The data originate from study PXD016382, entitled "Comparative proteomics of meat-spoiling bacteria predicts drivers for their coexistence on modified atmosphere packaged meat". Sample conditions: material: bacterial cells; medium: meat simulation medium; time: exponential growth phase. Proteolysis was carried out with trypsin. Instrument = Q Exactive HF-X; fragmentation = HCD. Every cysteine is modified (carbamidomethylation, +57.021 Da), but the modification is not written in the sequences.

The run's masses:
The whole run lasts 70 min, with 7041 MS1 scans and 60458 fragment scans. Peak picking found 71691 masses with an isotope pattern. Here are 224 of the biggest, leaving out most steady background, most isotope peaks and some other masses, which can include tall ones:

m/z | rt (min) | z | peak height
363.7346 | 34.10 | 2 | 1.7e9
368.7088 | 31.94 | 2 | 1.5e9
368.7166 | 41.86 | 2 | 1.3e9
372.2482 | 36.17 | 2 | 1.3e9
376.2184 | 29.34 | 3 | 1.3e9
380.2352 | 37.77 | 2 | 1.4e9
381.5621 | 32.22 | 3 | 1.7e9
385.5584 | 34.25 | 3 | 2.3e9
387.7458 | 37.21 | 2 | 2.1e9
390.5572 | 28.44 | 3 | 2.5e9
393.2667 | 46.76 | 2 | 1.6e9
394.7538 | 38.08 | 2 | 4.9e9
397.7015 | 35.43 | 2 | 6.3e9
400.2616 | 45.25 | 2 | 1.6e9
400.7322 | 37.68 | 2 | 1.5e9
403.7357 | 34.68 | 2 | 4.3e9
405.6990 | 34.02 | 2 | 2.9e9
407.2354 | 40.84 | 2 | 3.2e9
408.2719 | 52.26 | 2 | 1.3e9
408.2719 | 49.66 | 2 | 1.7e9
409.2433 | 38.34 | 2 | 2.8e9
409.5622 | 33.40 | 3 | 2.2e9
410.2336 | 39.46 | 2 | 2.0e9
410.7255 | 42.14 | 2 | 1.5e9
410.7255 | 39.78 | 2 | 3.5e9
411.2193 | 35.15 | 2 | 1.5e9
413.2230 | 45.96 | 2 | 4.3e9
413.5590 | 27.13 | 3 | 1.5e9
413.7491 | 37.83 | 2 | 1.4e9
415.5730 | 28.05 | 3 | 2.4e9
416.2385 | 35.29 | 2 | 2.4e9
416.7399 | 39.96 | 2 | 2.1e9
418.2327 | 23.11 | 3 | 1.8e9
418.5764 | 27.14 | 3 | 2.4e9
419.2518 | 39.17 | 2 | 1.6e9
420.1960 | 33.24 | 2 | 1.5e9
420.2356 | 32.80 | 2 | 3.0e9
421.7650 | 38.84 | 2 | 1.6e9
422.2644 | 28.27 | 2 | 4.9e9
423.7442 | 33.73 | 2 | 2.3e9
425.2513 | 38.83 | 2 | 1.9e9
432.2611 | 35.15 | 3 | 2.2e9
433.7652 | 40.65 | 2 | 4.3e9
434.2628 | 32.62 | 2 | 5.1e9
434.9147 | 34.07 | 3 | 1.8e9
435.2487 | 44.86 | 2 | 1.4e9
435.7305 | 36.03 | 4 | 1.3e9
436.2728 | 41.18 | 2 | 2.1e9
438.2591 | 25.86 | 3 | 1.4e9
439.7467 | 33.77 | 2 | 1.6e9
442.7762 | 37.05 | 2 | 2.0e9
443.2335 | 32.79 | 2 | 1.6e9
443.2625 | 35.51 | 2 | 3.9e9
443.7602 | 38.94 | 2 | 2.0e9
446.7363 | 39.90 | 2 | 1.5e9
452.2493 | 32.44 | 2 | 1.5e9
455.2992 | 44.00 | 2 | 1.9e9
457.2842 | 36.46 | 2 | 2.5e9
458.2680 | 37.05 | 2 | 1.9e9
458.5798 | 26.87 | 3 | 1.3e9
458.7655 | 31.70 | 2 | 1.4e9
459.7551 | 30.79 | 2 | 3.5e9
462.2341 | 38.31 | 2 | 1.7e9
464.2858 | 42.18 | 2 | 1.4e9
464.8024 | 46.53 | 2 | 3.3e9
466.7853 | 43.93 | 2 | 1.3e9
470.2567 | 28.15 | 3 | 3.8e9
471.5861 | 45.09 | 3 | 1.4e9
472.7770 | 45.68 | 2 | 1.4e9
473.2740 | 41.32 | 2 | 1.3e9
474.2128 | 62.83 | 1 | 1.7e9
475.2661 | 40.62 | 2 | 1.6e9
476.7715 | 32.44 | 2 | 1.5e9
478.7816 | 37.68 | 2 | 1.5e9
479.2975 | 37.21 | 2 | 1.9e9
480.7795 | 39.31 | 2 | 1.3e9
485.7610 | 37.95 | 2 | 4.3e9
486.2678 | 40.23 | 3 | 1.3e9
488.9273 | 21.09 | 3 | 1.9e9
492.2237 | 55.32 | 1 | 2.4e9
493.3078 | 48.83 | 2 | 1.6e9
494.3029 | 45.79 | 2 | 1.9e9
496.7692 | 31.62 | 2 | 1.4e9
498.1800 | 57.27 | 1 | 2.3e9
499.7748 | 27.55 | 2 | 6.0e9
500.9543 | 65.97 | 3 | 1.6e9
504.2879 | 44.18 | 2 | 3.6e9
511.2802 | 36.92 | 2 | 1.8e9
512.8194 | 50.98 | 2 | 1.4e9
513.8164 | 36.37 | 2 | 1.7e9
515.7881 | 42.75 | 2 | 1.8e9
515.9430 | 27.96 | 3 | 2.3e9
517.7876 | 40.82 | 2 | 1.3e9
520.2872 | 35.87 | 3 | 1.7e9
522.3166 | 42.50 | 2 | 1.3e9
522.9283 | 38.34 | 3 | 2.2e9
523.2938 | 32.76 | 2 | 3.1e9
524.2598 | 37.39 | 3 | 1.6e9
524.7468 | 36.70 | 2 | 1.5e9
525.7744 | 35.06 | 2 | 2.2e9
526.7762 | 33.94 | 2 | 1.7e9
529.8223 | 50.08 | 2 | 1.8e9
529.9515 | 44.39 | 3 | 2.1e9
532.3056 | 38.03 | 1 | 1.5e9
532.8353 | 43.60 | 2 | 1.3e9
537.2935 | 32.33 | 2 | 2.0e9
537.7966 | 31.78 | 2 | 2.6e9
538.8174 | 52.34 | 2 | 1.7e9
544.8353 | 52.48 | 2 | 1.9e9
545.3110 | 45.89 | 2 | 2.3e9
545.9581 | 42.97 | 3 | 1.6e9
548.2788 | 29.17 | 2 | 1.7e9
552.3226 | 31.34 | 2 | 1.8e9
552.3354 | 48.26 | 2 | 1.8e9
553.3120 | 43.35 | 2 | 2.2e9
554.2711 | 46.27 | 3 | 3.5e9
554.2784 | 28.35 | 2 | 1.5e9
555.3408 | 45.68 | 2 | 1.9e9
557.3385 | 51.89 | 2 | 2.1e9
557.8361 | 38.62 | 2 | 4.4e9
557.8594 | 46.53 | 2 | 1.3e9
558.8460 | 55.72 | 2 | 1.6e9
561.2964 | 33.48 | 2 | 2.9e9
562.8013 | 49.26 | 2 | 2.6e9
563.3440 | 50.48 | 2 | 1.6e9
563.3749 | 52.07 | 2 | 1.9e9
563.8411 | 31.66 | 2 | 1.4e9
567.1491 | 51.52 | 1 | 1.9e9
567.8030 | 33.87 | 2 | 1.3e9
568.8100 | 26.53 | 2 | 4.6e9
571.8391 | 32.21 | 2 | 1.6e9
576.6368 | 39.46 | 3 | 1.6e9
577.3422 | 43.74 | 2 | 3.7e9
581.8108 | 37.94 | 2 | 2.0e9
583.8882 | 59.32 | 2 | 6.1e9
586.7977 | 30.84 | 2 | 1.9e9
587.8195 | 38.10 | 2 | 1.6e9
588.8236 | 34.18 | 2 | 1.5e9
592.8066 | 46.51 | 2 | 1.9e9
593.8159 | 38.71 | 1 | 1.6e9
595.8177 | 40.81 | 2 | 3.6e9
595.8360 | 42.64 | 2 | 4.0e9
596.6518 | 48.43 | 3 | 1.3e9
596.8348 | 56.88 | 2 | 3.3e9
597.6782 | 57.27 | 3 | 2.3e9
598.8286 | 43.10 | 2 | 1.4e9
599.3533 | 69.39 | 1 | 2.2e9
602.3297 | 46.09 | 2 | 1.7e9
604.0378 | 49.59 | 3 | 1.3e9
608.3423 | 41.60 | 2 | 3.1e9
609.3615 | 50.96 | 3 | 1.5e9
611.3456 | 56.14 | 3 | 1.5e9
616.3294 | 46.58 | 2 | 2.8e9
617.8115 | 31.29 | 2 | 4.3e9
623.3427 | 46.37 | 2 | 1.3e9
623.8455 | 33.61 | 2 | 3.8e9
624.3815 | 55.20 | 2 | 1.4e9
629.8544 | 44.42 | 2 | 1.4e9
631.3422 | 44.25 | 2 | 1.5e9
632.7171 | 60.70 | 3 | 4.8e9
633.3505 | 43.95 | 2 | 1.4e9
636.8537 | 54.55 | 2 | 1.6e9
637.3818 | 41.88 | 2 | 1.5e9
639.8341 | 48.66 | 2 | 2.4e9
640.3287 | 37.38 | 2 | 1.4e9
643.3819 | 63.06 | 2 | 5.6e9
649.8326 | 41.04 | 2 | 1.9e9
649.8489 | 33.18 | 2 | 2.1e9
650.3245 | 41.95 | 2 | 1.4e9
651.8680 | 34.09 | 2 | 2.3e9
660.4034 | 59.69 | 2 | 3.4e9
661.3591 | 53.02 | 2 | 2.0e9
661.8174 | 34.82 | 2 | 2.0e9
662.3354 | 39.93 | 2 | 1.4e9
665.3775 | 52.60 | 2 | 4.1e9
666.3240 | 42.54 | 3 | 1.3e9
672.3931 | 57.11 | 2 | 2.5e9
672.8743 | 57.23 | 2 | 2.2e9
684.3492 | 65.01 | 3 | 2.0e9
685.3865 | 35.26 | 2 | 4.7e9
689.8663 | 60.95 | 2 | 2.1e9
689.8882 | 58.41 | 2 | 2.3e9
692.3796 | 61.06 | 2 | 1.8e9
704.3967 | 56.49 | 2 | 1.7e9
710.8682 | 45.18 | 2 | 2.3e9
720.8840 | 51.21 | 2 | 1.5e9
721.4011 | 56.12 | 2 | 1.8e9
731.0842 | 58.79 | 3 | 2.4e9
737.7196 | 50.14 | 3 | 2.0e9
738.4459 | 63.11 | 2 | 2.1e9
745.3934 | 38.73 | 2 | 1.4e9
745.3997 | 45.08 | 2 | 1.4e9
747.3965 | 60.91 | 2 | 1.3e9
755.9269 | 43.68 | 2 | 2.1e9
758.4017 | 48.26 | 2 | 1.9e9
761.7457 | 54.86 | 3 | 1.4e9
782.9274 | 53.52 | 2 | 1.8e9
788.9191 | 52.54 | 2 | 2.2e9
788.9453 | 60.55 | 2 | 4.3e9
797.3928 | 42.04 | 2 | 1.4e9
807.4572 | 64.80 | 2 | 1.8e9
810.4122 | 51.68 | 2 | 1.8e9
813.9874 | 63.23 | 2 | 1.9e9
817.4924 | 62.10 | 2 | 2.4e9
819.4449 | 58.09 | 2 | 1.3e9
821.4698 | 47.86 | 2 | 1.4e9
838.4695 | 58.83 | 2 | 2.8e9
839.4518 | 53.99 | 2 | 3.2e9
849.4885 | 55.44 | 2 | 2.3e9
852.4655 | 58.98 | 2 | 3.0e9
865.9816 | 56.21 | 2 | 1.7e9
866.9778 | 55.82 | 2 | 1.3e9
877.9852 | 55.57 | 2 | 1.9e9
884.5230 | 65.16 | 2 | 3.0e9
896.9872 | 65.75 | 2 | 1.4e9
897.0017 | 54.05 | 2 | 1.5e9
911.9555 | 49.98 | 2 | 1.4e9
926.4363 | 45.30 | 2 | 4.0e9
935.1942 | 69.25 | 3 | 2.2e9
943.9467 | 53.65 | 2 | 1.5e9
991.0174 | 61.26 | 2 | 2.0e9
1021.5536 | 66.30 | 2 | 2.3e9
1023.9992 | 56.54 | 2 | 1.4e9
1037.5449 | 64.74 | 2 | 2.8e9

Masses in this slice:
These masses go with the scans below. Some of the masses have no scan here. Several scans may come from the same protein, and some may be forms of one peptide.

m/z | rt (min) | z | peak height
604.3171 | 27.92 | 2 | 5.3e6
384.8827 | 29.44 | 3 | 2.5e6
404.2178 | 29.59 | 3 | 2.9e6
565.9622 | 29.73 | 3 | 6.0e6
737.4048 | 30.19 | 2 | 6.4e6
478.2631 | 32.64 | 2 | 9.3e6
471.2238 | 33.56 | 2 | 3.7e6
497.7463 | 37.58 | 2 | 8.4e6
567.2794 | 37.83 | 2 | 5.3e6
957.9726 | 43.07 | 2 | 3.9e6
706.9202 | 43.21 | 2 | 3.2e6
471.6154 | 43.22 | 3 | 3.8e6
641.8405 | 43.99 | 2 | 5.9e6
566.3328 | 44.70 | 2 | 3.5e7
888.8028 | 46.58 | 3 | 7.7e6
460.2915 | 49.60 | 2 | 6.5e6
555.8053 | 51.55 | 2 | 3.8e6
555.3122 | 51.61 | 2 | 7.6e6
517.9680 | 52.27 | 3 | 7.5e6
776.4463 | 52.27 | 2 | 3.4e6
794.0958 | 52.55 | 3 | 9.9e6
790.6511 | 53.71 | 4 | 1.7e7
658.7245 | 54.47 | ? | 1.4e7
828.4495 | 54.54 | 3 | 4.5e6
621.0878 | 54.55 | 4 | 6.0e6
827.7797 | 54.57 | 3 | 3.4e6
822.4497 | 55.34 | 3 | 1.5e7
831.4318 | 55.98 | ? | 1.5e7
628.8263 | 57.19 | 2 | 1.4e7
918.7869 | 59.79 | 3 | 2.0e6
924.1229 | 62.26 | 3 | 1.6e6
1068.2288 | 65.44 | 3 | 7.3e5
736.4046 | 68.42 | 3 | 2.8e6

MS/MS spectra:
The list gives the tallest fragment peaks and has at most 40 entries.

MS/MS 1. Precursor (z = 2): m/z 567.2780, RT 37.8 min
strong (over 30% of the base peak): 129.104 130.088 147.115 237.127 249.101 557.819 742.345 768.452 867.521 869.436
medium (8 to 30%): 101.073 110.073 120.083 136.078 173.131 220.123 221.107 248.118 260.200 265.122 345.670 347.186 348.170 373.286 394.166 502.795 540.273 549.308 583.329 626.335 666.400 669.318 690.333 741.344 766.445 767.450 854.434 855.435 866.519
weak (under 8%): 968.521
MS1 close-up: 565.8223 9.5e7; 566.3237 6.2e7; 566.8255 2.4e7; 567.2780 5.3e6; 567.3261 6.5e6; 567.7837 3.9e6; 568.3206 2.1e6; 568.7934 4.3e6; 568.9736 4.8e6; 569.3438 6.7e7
Shortlist:
  TYSIETYEK - 99%
Peaks accounted for:
147.115 → y1 +K
540.273 → y4 +TYE
669.318 → y5 +E
869.436 → y7 +SI
265.122 → b2 +TY
129.104 → y1-H2O
130.088 → y1-NH3
237.127 → a2
394.166 → internal ETY
136.078 → imm Y

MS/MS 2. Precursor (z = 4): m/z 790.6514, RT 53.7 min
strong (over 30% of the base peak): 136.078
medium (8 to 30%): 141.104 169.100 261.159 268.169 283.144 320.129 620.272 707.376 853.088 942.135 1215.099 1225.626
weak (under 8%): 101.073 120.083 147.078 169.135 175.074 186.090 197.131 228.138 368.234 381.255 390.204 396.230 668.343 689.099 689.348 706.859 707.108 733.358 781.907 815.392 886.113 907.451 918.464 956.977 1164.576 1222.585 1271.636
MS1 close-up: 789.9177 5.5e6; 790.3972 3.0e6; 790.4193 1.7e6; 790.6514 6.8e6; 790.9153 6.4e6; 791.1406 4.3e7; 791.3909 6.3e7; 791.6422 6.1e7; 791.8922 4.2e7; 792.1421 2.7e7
Shortlist: no peptide assigned

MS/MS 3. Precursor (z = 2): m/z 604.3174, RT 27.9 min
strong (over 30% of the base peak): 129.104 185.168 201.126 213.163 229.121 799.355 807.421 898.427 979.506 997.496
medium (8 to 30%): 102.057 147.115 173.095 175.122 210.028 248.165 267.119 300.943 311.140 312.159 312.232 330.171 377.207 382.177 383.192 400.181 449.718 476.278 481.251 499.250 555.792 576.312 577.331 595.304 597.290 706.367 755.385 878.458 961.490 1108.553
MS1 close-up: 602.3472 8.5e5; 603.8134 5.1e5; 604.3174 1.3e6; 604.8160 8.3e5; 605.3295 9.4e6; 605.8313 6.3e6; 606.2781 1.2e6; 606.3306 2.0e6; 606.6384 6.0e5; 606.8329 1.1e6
Shortlist:
  VETATETVETK - 99%
Peaks accounted for:
147.115 → y1 +K
248.165 → y2 +T
377.207 → y3 +E
476.278 → y4 +V
577.331 → y5 +T
706.367 → y6 +E
807.421 → y7 +T
878.458 → y8 +A
979.506 → y9 +T
1108.553 → y10 +E
229.121 → b2 +VE
330.171 → b3 +T
129.104 → y1-H2O
961.490 → y9-H2O
481.251 → y9-H2O(2+)
312.159 → b3-H2O
201.126 → a2
595.304 → p-H2O(2+)
173.095 → internal TA
102.057 → imm E

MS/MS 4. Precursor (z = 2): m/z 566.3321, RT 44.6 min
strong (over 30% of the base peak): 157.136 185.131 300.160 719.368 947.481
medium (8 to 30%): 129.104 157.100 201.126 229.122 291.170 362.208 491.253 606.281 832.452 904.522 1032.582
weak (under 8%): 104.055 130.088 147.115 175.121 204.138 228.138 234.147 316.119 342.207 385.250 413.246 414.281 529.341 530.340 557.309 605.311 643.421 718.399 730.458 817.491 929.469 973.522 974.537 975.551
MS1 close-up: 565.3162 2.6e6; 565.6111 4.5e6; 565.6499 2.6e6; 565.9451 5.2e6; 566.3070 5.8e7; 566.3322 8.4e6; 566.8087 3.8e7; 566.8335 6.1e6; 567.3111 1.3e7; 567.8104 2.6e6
Shortlist:
  VGASSSIELIR - 90%
Peaks accounted for:
175.121 → y1 +R
530.340 → y4 +ELI
643.421 → y5 +I
730.458 → y6 +S
817.491 → y7 +S
904.522 → y8 +S
975.551 → y9 +A
1032.582 → y10 +G
157.100 → b2 +VG
228.138 → b3 +A
129.104 → a2
Apparently also in the isolation window: AIDLLDEAGSK/2 at m/z 566.31, with y1 147.115, b2 185.131, y2 234.147, y3 291.170, b3 300.160, y4 362.208, b4 413.246, y5 491.253, y6 606.281, y7 719.368, y8 832.452, y9 947.481

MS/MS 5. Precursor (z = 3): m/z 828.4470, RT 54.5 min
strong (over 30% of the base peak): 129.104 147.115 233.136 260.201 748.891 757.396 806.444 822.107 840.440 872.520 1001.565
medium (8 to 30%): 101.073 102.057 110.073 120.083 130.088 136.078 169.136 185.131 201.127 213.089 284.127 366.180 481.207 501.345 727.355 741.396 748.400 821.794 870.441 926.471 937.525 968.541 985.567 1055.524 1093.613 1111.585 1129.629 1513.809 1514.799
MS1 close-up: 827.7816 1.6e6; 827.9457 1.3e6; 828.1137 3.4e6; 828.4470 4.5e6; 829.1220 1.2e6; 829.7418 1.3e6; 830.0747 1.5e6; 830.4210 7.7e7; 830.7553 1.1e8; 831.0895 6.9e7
Shortlist:
  M[Oxidation]IDHTLLKPDATQEEIEQLIK with an M+2 precursor - 95%
Peaks accounted for:
147.115 → y1 +K
260.201 → y2 +I
501.345 → y4 +QL
872.520 → y7 +EIE
1001.565 → y8 +E
1129.629 → y9 +Q
1513.809 → y13
757.396 → y13(2+)
727.355 → b6
840.440 → b7 +L
968.541 → b8 +K
926.471 → b16(2+)
129.104 → y1-H2O
130.088 → y1-NH3
748.400 → y13-H2O(2+)
748.891 → y13-NH3(2+)
233.136 → a2
806.444 → p-CH4SO(3+)
822.107 → p-NH3(3+)
213.089 → internal PD
284.127 → internal PDA
366.180 → internal IDH
101.073 → imm Q
102.057 → imm E
110.073 → imm H

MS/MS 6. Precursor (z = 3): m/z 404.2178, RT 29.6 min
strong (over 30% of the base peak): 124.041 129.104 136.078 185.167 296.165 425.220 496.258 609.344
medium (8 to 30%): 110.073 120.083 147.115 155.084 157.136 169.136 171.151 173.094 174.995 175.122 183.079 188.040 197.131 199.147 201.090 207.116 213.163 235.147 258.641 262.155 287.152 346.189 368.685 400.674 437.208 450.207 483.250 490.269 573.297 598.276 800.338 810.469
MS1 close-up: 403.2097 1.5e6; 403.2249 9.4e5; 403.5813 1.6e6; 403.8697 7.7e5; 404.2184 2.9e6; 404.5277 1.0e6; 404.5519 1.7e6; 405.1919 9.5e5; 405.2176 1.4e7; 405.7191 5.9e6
Shortlist:
  VLVVSDNHGDR - 99%
Peaks accounted for:
175.122 → y1 +R
598.276 → y5
800.338 → y7 +SD
400.674 → y7(2+)
450.207 → y8(2+) +V
213.163 → b2 +VL
185.167 → a2
110.073 → imm H

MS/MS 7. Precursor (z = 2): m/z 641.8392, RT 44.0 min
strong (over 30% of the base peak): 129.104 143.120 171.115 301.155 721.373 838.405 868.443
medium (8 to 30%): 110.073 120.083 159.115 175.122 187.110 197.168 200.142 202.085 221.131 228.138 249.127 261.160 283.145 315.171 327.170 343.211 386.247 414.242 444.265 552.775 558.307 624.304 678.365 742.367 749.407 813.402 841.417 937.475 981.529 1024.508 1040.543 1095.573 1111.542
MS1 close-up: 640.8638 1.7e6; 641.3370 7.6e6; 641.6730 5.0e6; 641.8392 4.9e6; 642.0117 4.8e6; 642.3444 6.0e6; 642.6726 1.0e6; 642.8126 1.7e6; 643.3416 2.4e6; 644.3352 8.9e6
Shortlist:
  VSNLFYNTPAR with an M+1 precursor - 90%
Peaks accounted for:
175.122 → y1 +R
343.211 → y3 +PA
444.265 → y4 +T
558.307 → y5 +N
721.373 → y6 +Y
868.443 → y7 +F
981.529 → y8 +L
1095.573 → y9 +N
187.110 → b2 +VS
301.155 → b3 +N
414.242 → b4 +L
283.145 → b3-H2O
159.115 → a2
386.247 → a4
200.142 → internal NL-CO
202.085 → internal SN
228.138 → internal NL
315.171 → internal SNL
120.083 → imm F

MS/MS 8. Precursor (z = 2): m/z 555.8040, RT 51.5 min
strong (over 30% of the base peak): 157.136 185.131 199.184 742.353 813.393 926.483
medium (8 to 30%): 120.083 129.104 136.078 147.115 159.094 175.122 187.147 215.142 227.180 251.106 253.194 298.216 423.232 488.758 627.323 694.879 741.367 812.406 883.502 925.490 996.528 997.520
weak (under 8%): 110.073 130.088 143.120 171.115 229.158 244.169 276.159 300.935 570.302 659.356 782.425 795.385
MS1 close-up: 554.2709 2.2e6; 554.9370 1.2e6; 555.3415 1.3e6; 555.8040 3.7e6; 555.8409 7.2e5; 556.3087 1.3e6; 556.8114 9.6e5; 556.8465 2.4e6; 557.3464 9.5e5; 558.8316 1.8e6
Shortlist:
  IAIAN[Deamidated]GFFEK - 98%
Peaks accounted for:
147.115 → y1 +K
276.159 → y2 +E
423.232 → y3 +F
570.302 → y4 +F
627.323 → y5 +G
742.353 → y6 +N[Deamidated]
813.393 → y7 +A
926.483 → y8 +I
997.520 → y9 +A
185.131 → b2 +IA
298.216 → b3 +I
129.104 → y1-H2O
130.088 → y1-NH3
795.385 → y7-H2O
157.136 → a2
120.083 → imm F

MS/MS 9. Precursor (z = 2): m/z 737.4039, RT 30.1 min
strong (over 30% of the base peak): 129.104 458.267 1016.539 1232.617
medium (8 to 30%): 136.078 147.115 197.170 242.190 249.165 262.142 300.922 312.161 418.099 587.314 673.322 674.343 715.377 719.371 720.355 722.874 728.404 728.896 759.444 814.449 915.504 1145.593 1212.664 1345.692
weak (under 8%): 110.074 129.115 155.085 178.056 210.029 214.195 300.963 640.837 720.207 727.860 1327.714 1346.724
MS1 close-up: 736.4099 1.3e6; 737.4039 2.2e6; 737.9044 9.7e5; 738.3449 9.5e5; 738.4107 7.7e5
Shortlist:
  KISETTVQEPVDK - 99%
Peaks accounted for:
147.115 → y1 +K
262.142 → y2 +D
587.314 → y5 +EPV
715.377 → y6 +Q
814.449 → y7 +V
1145.593 → y10 +ETT
1232.617 → y11 +S
1345.692 → y12 +I
242.190 → b2 +KI
458.267 → b4 +SE
1016.539 → b9
1212.664 → b11 +PV
129.104 → y1-H2O
214.195 → a2
728.404 → p-H2O(2+)
728.896 → p-NH3(2+)
312.161 → internal PVD

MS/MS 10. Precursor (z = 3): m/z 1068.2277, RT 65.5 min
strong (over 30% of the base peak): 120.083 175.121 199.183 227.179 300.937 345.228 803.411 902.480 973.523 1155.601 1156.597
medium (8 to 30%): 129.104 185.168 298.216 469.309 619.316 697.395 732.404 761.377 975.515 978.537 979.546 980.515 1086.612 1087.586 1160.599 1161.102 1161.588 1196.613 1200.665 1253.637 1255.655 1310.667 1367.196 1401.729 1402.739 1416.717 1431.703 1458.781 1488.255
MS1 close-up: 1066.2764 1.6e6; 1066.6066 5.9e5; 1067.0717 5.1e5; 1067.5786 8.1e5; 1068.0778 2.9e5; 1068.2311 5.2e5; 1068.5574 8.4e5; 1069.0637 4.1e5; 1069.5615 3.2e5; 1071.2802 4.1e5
Shortlist:
  IIAVDQGPGIENMADFLSENIAVNQTDGIR with an M+2 precursor - 85%
  other - 15%
Peaks accounted for:
175.121 → y1 +R
345.228 → y3 +GI
803.411 → y7
902.480 → y8 +V
973.523 → y9 +A
1086.612 → y10 +I
1416.717 → y13 +SEN
227.179 → b2 +II
298.216 → b3 +A
697.395 → b7
199.183 → a2
120.083 → imm F

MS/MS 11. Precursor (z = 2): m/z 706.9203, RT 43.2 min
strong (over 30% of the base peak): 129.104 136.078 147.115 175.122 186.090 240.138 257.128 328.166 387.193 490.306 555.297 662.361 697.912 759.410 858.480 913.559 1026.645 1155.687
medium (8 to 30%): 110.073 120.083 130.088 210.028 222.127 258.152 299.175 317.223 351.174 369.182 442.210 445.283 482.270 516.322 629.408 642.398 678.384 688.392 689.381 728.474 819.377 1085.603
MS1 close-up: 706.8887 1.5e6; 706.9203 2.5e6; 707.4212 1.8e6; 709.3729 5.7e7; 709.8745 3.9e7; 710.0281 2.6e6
Shortlist:
  EKELGQVIAQGIK - 99%
Peaks accounted for:
147.115 → y1 +K
317.223 → y3 +GI
445.283 → y4 +Q
516.322 → y5 +A
629.408 → y6 +I
728.474 → y7 +V
913.559 → y9 +GQ
1026.645 → y10 +L
1155.687 → y11 +E
642.398 → y12(2+) +K
258.152 → b2 +EK
387.193 → b3 +E
129.104 → y1-H2O
130.088 → y1-NH3
240.138 → b2-H2O
369.182 → b3-H2O
482.270 → b4-H2O
697.912 → p-H2O(2+)
257.128 → internal AQG
299.175 → internal LGQ

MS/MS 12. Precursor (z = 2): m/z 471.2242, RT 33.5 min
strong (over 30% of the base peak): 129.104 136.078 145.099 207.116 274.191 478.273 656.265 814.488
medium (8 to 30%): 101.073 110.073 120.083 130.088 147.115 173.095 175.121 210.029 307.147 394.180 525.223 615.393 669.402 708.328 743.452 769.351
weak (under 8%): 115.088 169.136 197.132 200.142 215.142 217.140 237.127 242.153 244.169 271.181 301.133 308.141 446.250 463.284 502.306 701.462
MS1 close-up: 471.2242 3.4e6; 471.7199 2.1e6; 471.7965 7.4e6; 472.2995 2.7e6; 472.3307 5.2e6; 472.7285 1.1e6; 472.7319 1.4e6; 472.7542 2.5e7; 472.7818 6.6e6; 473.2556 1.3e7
Shortlist:
  TAIMMSCK - 99%
Peaks accounted for:
147.115 → y1 +K
307.147 → y2 +C
394.180 → y3 +S
525.223 → y4 +M
656.265 → y5 +M
769.351 → y6 +I
173.095 → b2 +TA
129.104 → y1-H2O
130.088 → y1-NH3
145.099 → a2
Apparently also in the isolation window: KAQLIDVR/2 at m/z 471.80, with y1 175.121, b2 200.142, y2 274.191, y4 502.306, y5 615.393, b6 669.402, y6 743.452, y7 814.488

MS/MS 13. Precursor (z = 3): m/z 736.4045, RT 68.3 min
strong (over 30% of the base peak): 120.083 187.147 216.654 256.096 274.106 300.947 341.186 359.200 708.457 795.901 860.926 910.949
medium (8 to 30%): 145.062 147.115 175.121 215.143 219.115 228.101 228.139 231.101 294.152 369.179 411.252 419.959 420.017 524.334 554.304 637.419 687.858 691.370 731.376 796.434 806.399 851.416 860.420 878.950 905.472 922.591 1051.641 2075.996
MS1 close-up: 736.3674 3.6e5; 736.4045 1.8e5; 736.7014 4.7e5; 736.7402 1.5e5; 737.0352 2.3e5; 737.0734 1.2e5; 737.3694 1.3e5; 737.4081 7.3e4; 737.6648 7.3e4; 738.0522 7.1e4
Shortlist:
  SGNDELVQAEIETIAILVHR - 90%
Peaks accounted for:
175.121 → y1 +R
411.252 → y3 +VH
524.334 → y4 +L
637.419 → y5 +I
708.457 → y6 +A
922.591 → y8 +TI
1051.641 → y9 +E
145.062 → b2 +SG

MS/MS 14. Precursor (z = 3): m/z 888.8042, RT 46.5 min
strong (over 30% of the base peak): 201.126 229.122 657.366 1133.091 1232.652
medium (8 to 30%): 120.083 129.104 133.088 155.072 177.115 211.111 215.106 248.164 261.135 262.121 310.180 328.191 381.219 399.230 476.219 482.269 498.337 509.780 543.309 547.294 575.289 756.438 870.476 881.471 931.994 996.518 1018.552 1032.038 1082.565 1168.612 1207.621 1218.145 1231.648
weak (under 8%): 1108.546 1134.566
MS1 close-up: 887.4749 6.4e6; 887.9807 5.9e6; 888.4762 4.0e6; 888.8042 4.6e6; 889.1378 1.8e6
Shortlist:
  EVVATTAETPVTEKVETATETVETK with an M+1 precursor - 90%
Peaks accounted for:
248.164 → y2 +TK
1108.546 → y10
1207.621 → y11 +V
881.471 → y16(2+)
931.994 → y17(2+) +T
996.518 → y18(2+) +E
1032.038 → y19(2+) +A
1082.565 → y20(2+) +T
1133.091 → y21(2+) +T
1168.612 → y22(2+) +A
1218.145 → y23(2+) +V
229.122 → b2 +EV
328.191 → b3 +V
399.230 → b4 +A
129.104 → y1-H2O
211.111 → b2-H2O
310.180 → b3-H2O
381.219 → b4-H2O
482.269 → b5-H2O
201.126 → a2

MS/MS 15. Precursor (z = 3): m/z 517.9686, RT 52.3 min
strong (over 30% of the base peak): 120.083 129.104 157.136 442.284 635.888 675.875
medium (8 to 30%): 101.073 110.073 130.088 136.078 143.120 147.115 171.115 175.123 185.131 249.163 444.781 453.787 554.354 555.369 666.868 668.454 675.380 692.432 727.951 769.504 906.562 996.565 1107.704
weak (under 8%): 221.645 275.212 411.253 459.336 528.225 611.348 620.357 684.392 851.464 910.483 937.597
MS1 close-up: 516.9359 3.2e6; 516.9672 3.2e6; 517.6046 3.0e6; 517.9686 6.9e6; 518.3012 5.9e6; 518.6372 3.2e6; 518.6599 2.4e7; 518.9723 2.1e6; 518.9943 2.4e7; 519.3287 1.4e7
Shortlist:
  AIQEGFHTLLPIGR - 99%
Peaks accounted for:
175.123 → y1 +R
442.284 → y4 +PIG
221.645 → y4(2+)
555.369 → y5 +L
668.454 → y6 +L
769.504 → y7 +T
906.562 → y8 +H
453.787 → y8(2+)
620.357 → y11(2+) +EGF
684.392 → y12(2+) +Q
185.131 → b2 +AI
444.781 → y8-H2O(2+)
611.348 → y11-H2O(2+)
675.380 → y12-H2O(2+)
675.875 → y12-NH3(2+)
157.136 → a2
143.120 → internal IG-CO
171.115 → internal IG
101.073 → imm Q
110.073 → imm H
120.083 → imm F

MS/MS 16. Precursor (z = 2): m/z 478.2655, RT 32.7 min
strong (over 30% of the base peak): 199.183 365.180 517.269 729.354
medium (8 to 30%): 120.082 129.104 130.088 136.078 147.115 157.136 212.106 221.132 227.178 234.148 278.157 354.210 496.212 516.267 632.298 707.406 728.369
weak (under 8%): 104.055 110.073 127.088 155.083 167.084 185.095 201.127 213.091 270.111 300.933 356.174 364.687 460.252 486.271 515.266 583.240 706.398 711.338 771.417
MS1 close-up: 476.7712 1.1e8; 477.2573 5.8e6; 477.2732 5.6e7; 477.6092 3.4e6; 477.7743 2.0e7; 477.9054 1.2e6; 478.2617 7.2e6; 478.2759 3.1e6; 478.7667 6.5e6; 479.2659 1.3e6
Shortlist:
  LIPDGPESK - 95%
Peaks accounted for:
147.115 → y1 +K
234.148 → y2 +S
517.269 → y5 +GPE
632.298 → y6 +D
729.354 → y7 +P
365.180 → y7(2+)
227.178 → b2 +LI
129.104 → y1-H2O
130.088 → y1-NH3
711.338 → y7-H2O
356.174 → y7-H2O(2+)
199.183 → a2
127.088 → internal GP-CO
155.083 → internal GP
185.095 → internal PD-CO
213.091 → internal PD
270.111 → internal PDG
496.212 → internal PDGPE
583.240 → internal PDGPES

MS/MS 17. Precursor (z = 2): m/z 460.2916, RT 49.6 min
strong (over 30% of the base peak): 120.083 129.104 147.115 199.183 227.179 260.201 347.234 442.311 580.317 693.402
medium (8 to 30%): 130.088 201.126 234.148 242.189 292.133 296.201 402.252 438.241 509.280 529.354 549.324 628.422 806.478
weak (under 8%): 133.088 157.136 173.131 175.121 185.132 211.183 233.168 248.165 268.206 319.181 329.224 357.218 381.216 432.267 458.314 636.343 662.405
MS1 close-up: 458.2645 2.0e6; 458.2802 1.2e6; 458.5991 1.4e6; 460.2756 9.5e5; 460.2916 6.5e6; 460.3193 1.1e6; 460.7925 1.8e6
Shortlist:
  LLLAAGFSK - 99%
Peaks accounted for:
147.115 → y1 +K
234.148 → y2 +S
381.216 → y3 +F
438.241 → y4 +G
509.280 → y5 +A
580.317 → y6 +A
693.402 → y7 +L
227.179 → b2 +LL
129.104 → y1-H2O
130.088 → y1-NH3
199.183 → a2
157.136 → internal LA-CO
185.132 → internal LA
292.133 → internal GFS
120.083 → imm F

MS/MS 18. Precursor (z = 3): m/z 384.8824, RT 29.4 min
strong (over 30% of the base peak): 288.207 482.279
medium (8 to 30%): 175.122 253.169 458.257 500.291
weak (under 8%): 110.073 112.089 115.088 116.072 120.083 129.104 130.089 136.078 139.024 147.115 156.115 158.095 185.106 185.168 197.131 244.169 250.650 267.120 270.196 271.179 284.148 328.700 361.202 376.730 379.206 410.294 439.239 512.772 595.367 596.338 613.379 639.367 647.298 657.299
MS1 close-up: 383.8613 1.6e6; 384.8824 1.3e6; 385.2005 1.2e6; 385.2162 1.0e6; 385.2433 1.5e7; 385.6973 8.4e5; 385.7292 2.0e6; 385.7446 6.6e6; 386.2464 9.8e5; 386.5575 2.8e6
Shortlist:
  KFNFRPSEK - 45%
  other - 55%
Peaks accounted for:
147.115 → y1 +K
512.772 → y8(2+)
439.239 → b7(2+)
130.089 → y1-NH3
379.206 → p-NH3(3+)
112.089 → imm R-NH3
120.083 → imm F

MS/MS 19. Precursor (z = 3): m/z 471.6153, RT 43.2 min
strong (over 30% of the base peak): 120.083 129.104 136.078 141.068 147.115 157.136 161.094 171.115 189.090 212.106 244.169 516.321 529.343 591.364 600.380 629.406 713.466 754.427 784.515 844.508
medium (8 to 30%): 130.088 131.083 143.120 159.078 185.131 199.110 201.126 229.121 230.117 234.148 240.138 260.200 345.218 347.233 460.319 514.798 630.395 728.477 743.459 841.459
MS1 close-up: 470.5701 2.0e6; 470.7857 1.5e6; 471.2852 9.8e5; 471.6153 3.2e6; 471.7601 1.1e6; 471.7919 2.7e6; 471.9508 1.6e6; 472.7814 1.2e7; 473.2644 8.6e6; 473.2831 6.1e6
The same neutral mass as scan 11, at another charge and at about the same time. Shared peaks include scan 11's y1, y5, y6 and y7.
Shortlist:
  EKELGQVIAQGIK - 90%
Peaks accounted for:
147.115 → y1 +K
260.200 → y2 +I
516.321 → y5 +AQG
629.406 → y6 +I
728.477 → y7 +V
129.104 → y1-H2O
130.088 → y1-NH3
240.138 → b2-H2O
Apparently also in the isolation window: GTALAALTPK/2 at m/z 471.79, with b2 159.078, b3 230.117, y2 244.169, y3 345.218, y5 529.343, y6 600.380, y7 713.466

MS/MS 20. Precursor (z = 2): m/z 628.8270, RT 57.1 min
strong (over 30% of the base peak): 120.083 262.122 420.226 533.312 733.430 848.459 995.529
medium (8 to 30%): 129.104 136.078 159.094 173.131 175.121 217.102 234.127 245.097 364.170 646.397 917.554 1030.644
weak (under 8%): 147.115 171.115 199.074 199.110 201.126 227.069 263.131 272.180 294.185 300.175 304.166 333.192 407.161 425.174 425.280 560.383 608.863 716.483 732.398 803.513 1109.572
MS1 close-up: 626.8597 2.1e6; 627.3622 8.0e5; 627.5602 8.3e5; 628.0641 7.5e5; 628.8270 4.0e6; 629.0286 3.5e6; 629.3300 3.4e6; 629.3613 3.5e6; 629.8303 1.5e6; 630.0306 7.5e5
Shortlist:
  FNFDSLISSAR - 99%
Peaks accounted for:
175.121 → y1 +R
333.192 → y3 +SA
420.226 → y4 +S
533.312 → y5 +I
646.397 → y6 +L
733.430 → y7 +S
848.459 → y8 +D
995.529 → y9 +F
1109.572 → y10 +N
262.122 → b2 +FN
245.097 → b2-NH3
234.127 → a2
173.131 → internal SL-CO
201.126 → internal SL
120.083 → imm F
Apparently also in the isolation window: EDPTLLWINSGVATLKK/3 at m/z 629.03, with y1 147.115, y5 560.383, y8 803.513, y9 917.554, y10 1030.644

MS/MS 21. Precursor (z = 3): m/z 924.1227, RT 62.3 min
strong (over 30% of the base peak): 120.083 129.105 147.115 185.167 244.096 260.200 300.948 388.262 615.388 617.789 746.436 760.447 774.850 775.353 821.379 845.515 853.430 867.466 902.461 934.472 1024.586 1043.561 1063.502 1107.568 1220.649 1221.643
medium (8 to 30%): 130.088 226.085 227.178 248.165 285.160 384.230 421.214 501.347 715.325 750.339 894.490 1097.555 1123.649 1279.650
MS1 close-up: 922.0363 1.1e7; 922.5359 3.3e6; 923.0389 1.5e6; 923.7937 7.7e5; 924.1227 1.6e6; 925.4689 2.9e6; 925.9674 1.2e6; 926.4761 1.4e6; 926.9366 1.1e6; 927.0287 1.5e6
Shortlist:
  KYEAEEALENGANEIDM[Oxidation]VMNIGALK with an M+2 precursor - 90%
Peaks accounted for:
147.115 → y1 +K
260.200 → y2 +L
388.262 → y4 +GA
501.347 → y5 +I
615.388 → y6 +N
746.436 → y7 +M
845.515 → y8 +V
1107.568 → y10 +DM[Oxidation]
1220.649 → y11 +I
853.430 → y16(2+)
421.214 → b3 +KYE
750.339 → b6 +AEE
821.379 → b7 +A
934.472 → b8 +L
1063.502 → b9 +E
617.789 → b11(2+) +NG
774.850 → b14(2+) +ANE
129.105 → y1-H2O
130.088 → y1-NH3
226.085 → internal EN-H2O
244.096 → internal EN
285.160 → internal NIG
775.353 → b14(2+) isotope
1221.643 → y11 isotope

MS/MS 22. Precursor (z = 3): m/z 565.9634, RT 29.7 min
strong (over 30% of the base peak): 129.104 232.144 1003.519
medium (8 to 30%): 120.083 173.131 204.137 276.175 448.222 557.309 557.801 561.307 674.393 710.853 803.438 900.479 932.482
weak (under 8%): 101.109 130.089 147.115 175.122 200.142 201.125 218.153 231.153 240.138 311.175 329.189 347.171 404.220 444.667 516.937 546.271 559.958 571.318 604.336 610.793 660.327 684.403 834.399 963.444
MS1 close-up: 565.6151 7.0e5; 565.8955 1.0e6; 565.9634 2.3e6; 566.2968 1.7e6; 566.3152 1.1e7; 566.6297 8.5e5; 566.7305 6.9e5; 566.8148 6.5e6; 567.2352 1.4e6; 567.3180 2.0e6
Shortlist:
  FKTVEKEDDSLAEGK - 99%
Peaks accounted for:
147.115 → y1 +K
204.137 → y2 +G
404.220 → y4 +AE
604.336 → y6 +SL
834.399 → y8 +DD
963.444 → y9 +E
546.271 → y10(2+) +K
610.793 → y11(2+) +E
660.327 → y12(2+) +V
710.853 → y13(2+) +T
516.937 → y14(3+) +K
276.175 → b2 +FK
129.104 → y1-H2O
130.089 → y1-NH3
559.958 → p-H2O(3+)
101.109 → imm K
120.083 → imm F

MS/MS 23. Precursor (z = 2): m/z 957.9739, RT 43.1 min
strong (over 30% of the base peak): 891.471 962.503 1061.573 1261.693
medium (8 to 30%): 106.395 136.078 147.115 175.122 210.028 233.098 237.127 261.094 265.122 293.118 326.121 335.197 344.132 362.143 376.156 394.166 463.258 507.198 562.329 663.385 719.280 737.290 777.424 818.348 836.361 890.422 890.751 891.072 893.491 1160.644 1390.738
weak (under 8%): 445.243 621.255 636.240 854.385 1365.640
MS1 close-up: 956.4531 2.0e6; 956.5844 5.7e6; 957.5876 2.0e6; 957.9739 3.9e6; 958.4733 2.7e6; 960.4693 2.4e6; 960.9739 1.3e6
Shortlist:
  EMTYETVVANNTVQSTK - 99%
Peaks accounted for:
147.115 → y1 +K
335.197 → y3 +ST
463.258 → y4 +Q
562.329 → y5 +V
777.424 → y7 +NT
891.471 → y8 +N
962.503 → y9 +A
1061.573 → y10 +V
1160.644 → y11 +V
1261.693 → y12 +T
1390.738 → y13 +E
261.094 → b2 +EM
362.143 → b3 +T
445.243 → y4-H2O
344.132 → b3-H2O
507.198 → b4-H2O
636.240 → b5-H2O
737.290 → b6-H2O
836.361 → b7-H2O
233.098 → a2
237.127 → internal TY-CO
265.122 → internal TY
293.118 → internal YE
376.156 → internal TYE-H2O
394.166 → internal TYE
136.078 → imm Y

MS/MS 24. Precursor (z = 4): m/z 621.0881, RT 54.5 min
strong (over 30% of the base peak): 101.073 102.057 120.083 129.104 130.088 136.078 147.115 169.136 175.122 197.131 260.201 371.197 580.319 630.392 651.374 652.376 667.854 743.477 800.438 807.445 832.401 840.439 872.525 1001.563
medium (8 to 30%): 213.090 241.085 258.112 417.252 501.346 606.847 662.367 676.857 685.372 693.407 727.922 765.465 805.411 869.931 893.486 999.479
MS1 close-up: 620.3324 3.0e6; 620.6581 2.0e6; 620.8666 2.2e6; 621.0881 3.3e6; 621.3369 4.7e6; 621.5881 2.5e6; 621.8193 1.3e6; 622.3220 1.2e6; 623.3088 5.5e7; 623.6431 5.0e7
Shortlist:
  M[Oxidation]IDHTLLKPDATQEEIEQLIK - 90%
Peaks accounted for:
147.115 → y1 +K
260.201 → y2 +I
501.346 → y4 +QL
630.392 → y5 +E
743.477 → y6 +I
872.525 → y7 +E
1001.563 → y8 +E
840.439 → b7
676.857 → b12(2+)
805.411 → b14(2+) +QE
869.931 → b15(2+) +E
129.104 → y1-H2O
130.088 → y1-NH3
197.131 → b2-CH4SO
667.854 → b12-H2O(2+)
371.197 → internal IEQ
101.073 → imm Q
102.057 → imm E

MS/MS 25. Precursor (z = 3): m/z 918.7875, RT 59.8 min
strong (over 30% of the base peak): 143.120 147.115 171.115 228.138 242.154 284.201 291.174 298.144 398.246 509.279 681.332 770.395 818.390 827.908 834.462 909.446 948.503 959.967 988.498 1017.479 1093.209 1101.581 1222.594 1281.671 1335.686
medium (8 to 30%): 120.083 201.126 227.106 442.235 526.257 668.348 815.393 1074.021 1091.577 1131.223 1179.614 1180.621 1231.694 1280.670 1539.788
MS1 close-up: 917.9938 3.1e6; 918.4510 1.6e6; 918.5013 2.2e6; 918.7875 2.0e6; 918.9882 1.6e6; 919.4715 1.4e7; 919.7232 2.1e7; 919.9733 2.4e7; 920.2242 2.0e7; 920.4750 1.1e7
Shortlist:
  KYEAEEALEN[Deamidated]GANEIDMVMNIGALK with an M+1 precursor - 20%
  KYEAEEALENGAN[Deamidated]EIDMVMNIGALK with an M+1 precursor - 5%
  other - 75%
Peaks accounted for, assuming the first:
147.115 → y1 +K
1091.577 → y10
1222.594 → y23-H2O(2+)

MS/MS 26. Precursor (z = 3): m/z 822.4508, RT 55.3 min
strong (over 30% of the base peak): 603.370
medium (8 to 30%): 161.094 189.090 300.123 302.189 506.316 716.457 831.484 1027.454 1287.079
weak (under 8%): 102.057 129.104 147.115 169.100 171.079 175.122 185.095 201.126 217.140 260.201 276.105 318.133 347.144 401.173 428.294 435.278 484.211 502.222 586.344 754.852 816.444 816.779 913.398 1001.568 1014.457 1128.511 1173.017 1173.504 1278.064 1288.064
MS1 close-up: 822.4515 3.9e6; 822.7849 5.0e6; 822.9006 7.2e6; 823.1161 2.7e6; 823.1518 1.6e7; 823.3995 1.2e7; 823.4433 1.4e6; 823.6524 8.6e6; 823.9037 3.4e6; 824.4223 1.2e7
Relative to scan 24, the neutral mass is about 15.99 Da lighter. Recurring here: scan 24's y1, y2 and y8.
Shortlist:
  MIDHTLLKPDATQEEIEQLIK - 60%
  other - 40%
Peaks accounted for:
147.115 → y1 +K
260.201 → y2 +I
1001.568 → y8
217.140 → a2
816.444 → p-H2O(3+)
816.779 → p-H2O(3+) isotope

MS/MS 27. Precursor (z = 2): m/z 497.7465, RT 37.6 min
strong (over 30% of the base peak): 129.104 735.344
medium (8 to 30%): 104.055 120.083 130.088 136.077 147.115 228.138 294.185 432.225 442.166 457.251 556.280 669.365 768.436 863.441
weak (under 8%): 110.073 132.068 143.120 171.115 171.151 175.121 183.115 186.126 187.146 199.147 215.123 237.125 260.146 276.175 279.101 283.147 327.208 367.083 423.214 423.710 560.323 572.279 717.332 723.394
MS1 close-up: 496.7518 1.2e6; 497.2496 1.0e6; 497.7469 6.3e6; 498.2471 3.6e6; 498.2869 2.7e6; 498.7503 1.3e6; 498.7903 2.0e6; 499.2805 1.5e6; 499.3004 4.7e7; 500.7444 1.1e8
Shortlist:
  MKYDYFK - 99%
Peaks accounted for:
147.115 → y1 +K
294.185 → y2 +F
457.251 → y3 +Y
572.279 → y4 +D
735.344 → y5 +Y
863.441 → y6 +K
432.225 → y6(2+)
260.146 → b2 +MK
423.214 → b3 +Y
129.104 → y1-H2O
130.088 → y1-NH3
276.175 → y2-H2O
717.332 → y5-H2O
423.710 → y6-NH3(2+)
279.101 → internal YD
442.166 → internal YDY
104.055 → imm M
120.083 → imm F
136.077 → imm Y

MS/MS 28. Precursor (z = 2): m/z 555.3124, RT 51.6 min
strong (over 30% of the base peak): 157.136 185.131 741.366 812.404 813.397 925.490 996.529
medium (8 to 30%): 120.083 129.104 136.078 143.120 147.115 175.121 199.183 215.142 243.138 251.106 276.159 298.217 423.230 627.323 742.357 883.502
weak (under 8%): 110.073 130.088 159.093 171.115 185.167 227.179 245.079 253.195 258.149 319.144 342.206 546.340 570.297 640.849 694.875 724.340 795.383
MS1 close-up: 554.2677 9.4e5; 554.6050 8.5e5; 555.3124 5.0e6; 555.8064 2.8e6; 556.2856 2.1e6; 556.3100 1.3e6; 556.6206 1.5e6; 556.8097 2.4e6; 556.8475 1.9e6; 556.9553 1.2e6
Against scan 8, the neutral mass is about 0.98 Da lighter. The peaks in common include scan 8's b2, b3, y1, y2, y3, y4 and y5. Shifted by that mass: scan 8's y6 to 741.366, y7 to 812.404, y8 to 925.490, y9 to 996.529.
Shortlist:
  IAIANGFFEK - 99%
Peaks accounted for:
147.115 → y1 +K
276.159 → y2 +E
423.230 → y3 +F
570.297 → y4 +F
627.323 → y5 +G
741.366 → y6 +N
812.404 → y7 +A
925.490 → y8 +I
996.529 → y9 +A
185.131 → b2 +IA
298.217 → b3 +I
129.104 → y1-H2O
130.088 → y1-NH3
258.149 → y2-H2O
724.340 → y6-NH3
795.383 → y7-NH3
157.136 → a2
319.144 → internal NGF
120.083 → imm F

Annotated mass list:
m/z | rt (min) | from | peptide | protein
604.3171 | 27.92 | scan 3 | VETATETVETK | G5 domain-containing protein (A0A1D2KGJ2)
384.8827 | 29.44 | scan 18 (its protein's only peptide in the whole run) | KFNFRPSEK (only a guess) | Putative bacitracin export permease protein BceB (A0A2X0RWM5), if the peptide is right (rests on one peptide)
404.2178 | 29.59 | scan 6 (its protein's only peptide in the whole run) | VLVVSDNHGDR | Phosphoesterase (A0AAW8RBJ3) (rests on one peptide)
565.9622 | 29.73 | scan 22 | FKTVEKEDDSLAEGK | G5 domain-containing protein (A0A1D2KGJ2)
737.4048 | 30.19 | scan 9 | KISETTVQEPVDK | G5 domain-containing protein (A0A1D2KGJ2)
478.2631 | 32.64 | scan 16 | LIPDGPESK | mutL
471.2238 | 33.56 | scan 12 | TAIMMSCK | mutL
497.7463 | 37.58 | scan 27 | MKYDYFK | mutL
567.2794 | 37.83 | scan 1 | TYSIETYEK | yqeM
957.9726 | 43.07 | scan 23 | EMTYETVVANNTVQSTK | G5 domain-containing protein (A0A1D2KGJ2)
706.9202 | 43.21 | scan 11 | EKELGQVIAQGIK | mutL
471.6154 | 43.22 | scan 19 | EKELGQVIAQGIK | mutL
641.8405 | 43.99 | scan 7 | VSNLFYNTPAR with an M+1 precursor | mutL
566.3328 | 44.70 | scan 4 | VGASSSIELIR | deoC
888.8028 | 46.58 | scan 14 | EVVATTAETPVTEKVETATETVETK with an M+1 precursor | G5 domain-containing protein (A0A1D2KGJ2)
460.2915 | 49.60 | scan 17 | LLLAAGFSK | yqeM
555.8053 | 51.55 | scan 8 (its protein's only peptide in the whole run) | IAIAN[Deamidated]GFFEK | Cytochrome O ubiquinol oxidase (A0A1D2KYQ8) (rests on one peptide)
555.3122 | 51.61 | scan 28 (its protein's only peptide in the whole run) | IAIANGFFEK | Cytochrome O ubiquinol oxidase (A0A1D2KYQ8) (rests on one peptide)
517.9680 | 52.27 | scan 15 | AIQEGFHTLLPIGR | mutL
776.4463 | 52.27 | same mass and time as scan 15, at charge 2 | AIQEGFHTLLPIGR | mutL
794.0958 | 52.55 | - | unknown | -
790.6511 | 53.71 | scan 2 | unknown | -
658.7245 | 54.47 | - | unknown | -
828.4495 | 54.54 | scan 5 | M[Oxidation]IDHTLLKPDATQEEIEQLIK with an M+2 precursor | deoC
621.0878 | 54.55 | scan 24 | M[Oxidation]IDHTLLKPDATQEEIEQLIK | deoC
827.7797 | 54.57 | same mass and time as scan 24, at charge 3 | M[Oxidation]IDHTLLKPDATQEEIEQLIK | deoC
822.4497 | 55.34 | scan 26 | MIDHTLLKPDATQEEIEQLIK (uncertain) | deoC, if the peptide is right
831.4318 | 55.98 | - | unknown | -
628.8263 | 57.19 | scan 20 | FNFDSLISSAR | mutL
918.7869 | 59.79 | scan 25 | KYEAEEALEN[Deamidated]GANEIDMVMNIGALK with an M+1 precursor (only a guess) | deoC, if the peptide is right
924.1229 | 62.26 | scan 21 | KYEAEEALENGANEIDM[Oxidation]VMNIGALK with an M+2 precursor | deoC
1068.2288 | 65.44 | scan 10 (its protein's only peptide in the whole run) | IIAVDQGPGIENMADFLSENIAVNQTDGIR with an M+2 precursor | Putative Serine/threonine-protein kinase RsbT (A0A1D2KXX5) (rests on one peptide)
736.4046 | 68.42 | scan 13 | SGNDELVQAEIETIAILVHR | deoC

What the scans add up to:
- Scans 1 and 17: 2 peptides of Class I SAM-dependent methyltransferase (yqeM, A0A1D2LZ68). These scans cover residues 202-219 of its 244 residues.
- Scans 3, 9, 14, 22 and 23: 5 peptides of G5 domain-containing protein (CNY62_06125, A0A1D2KGJ2). These scans cover residues 131-145, 158-187 and 203-227 of its 325 residues.
- Scans 4, 5, 13, 21 and 24: 4 peptides of Deoxyribose-phosphate aldolase (deoC, A0A1D2KKX9). These scans cover residues 6-26, 74-118 and 204-214 of its 214 residues. Scans 25 and 26 may belong here too.
- Scans 7, 11, 12, 15, 16, 19, 20 and 27: 7 peptides of DNA mismatch repair protein MutL (mutL, A0A2X0S420). These scans cover residues 146-156, 266-279, 310-322, 330-338, 352-362, 462-468 and 559-566 of its 619 residues.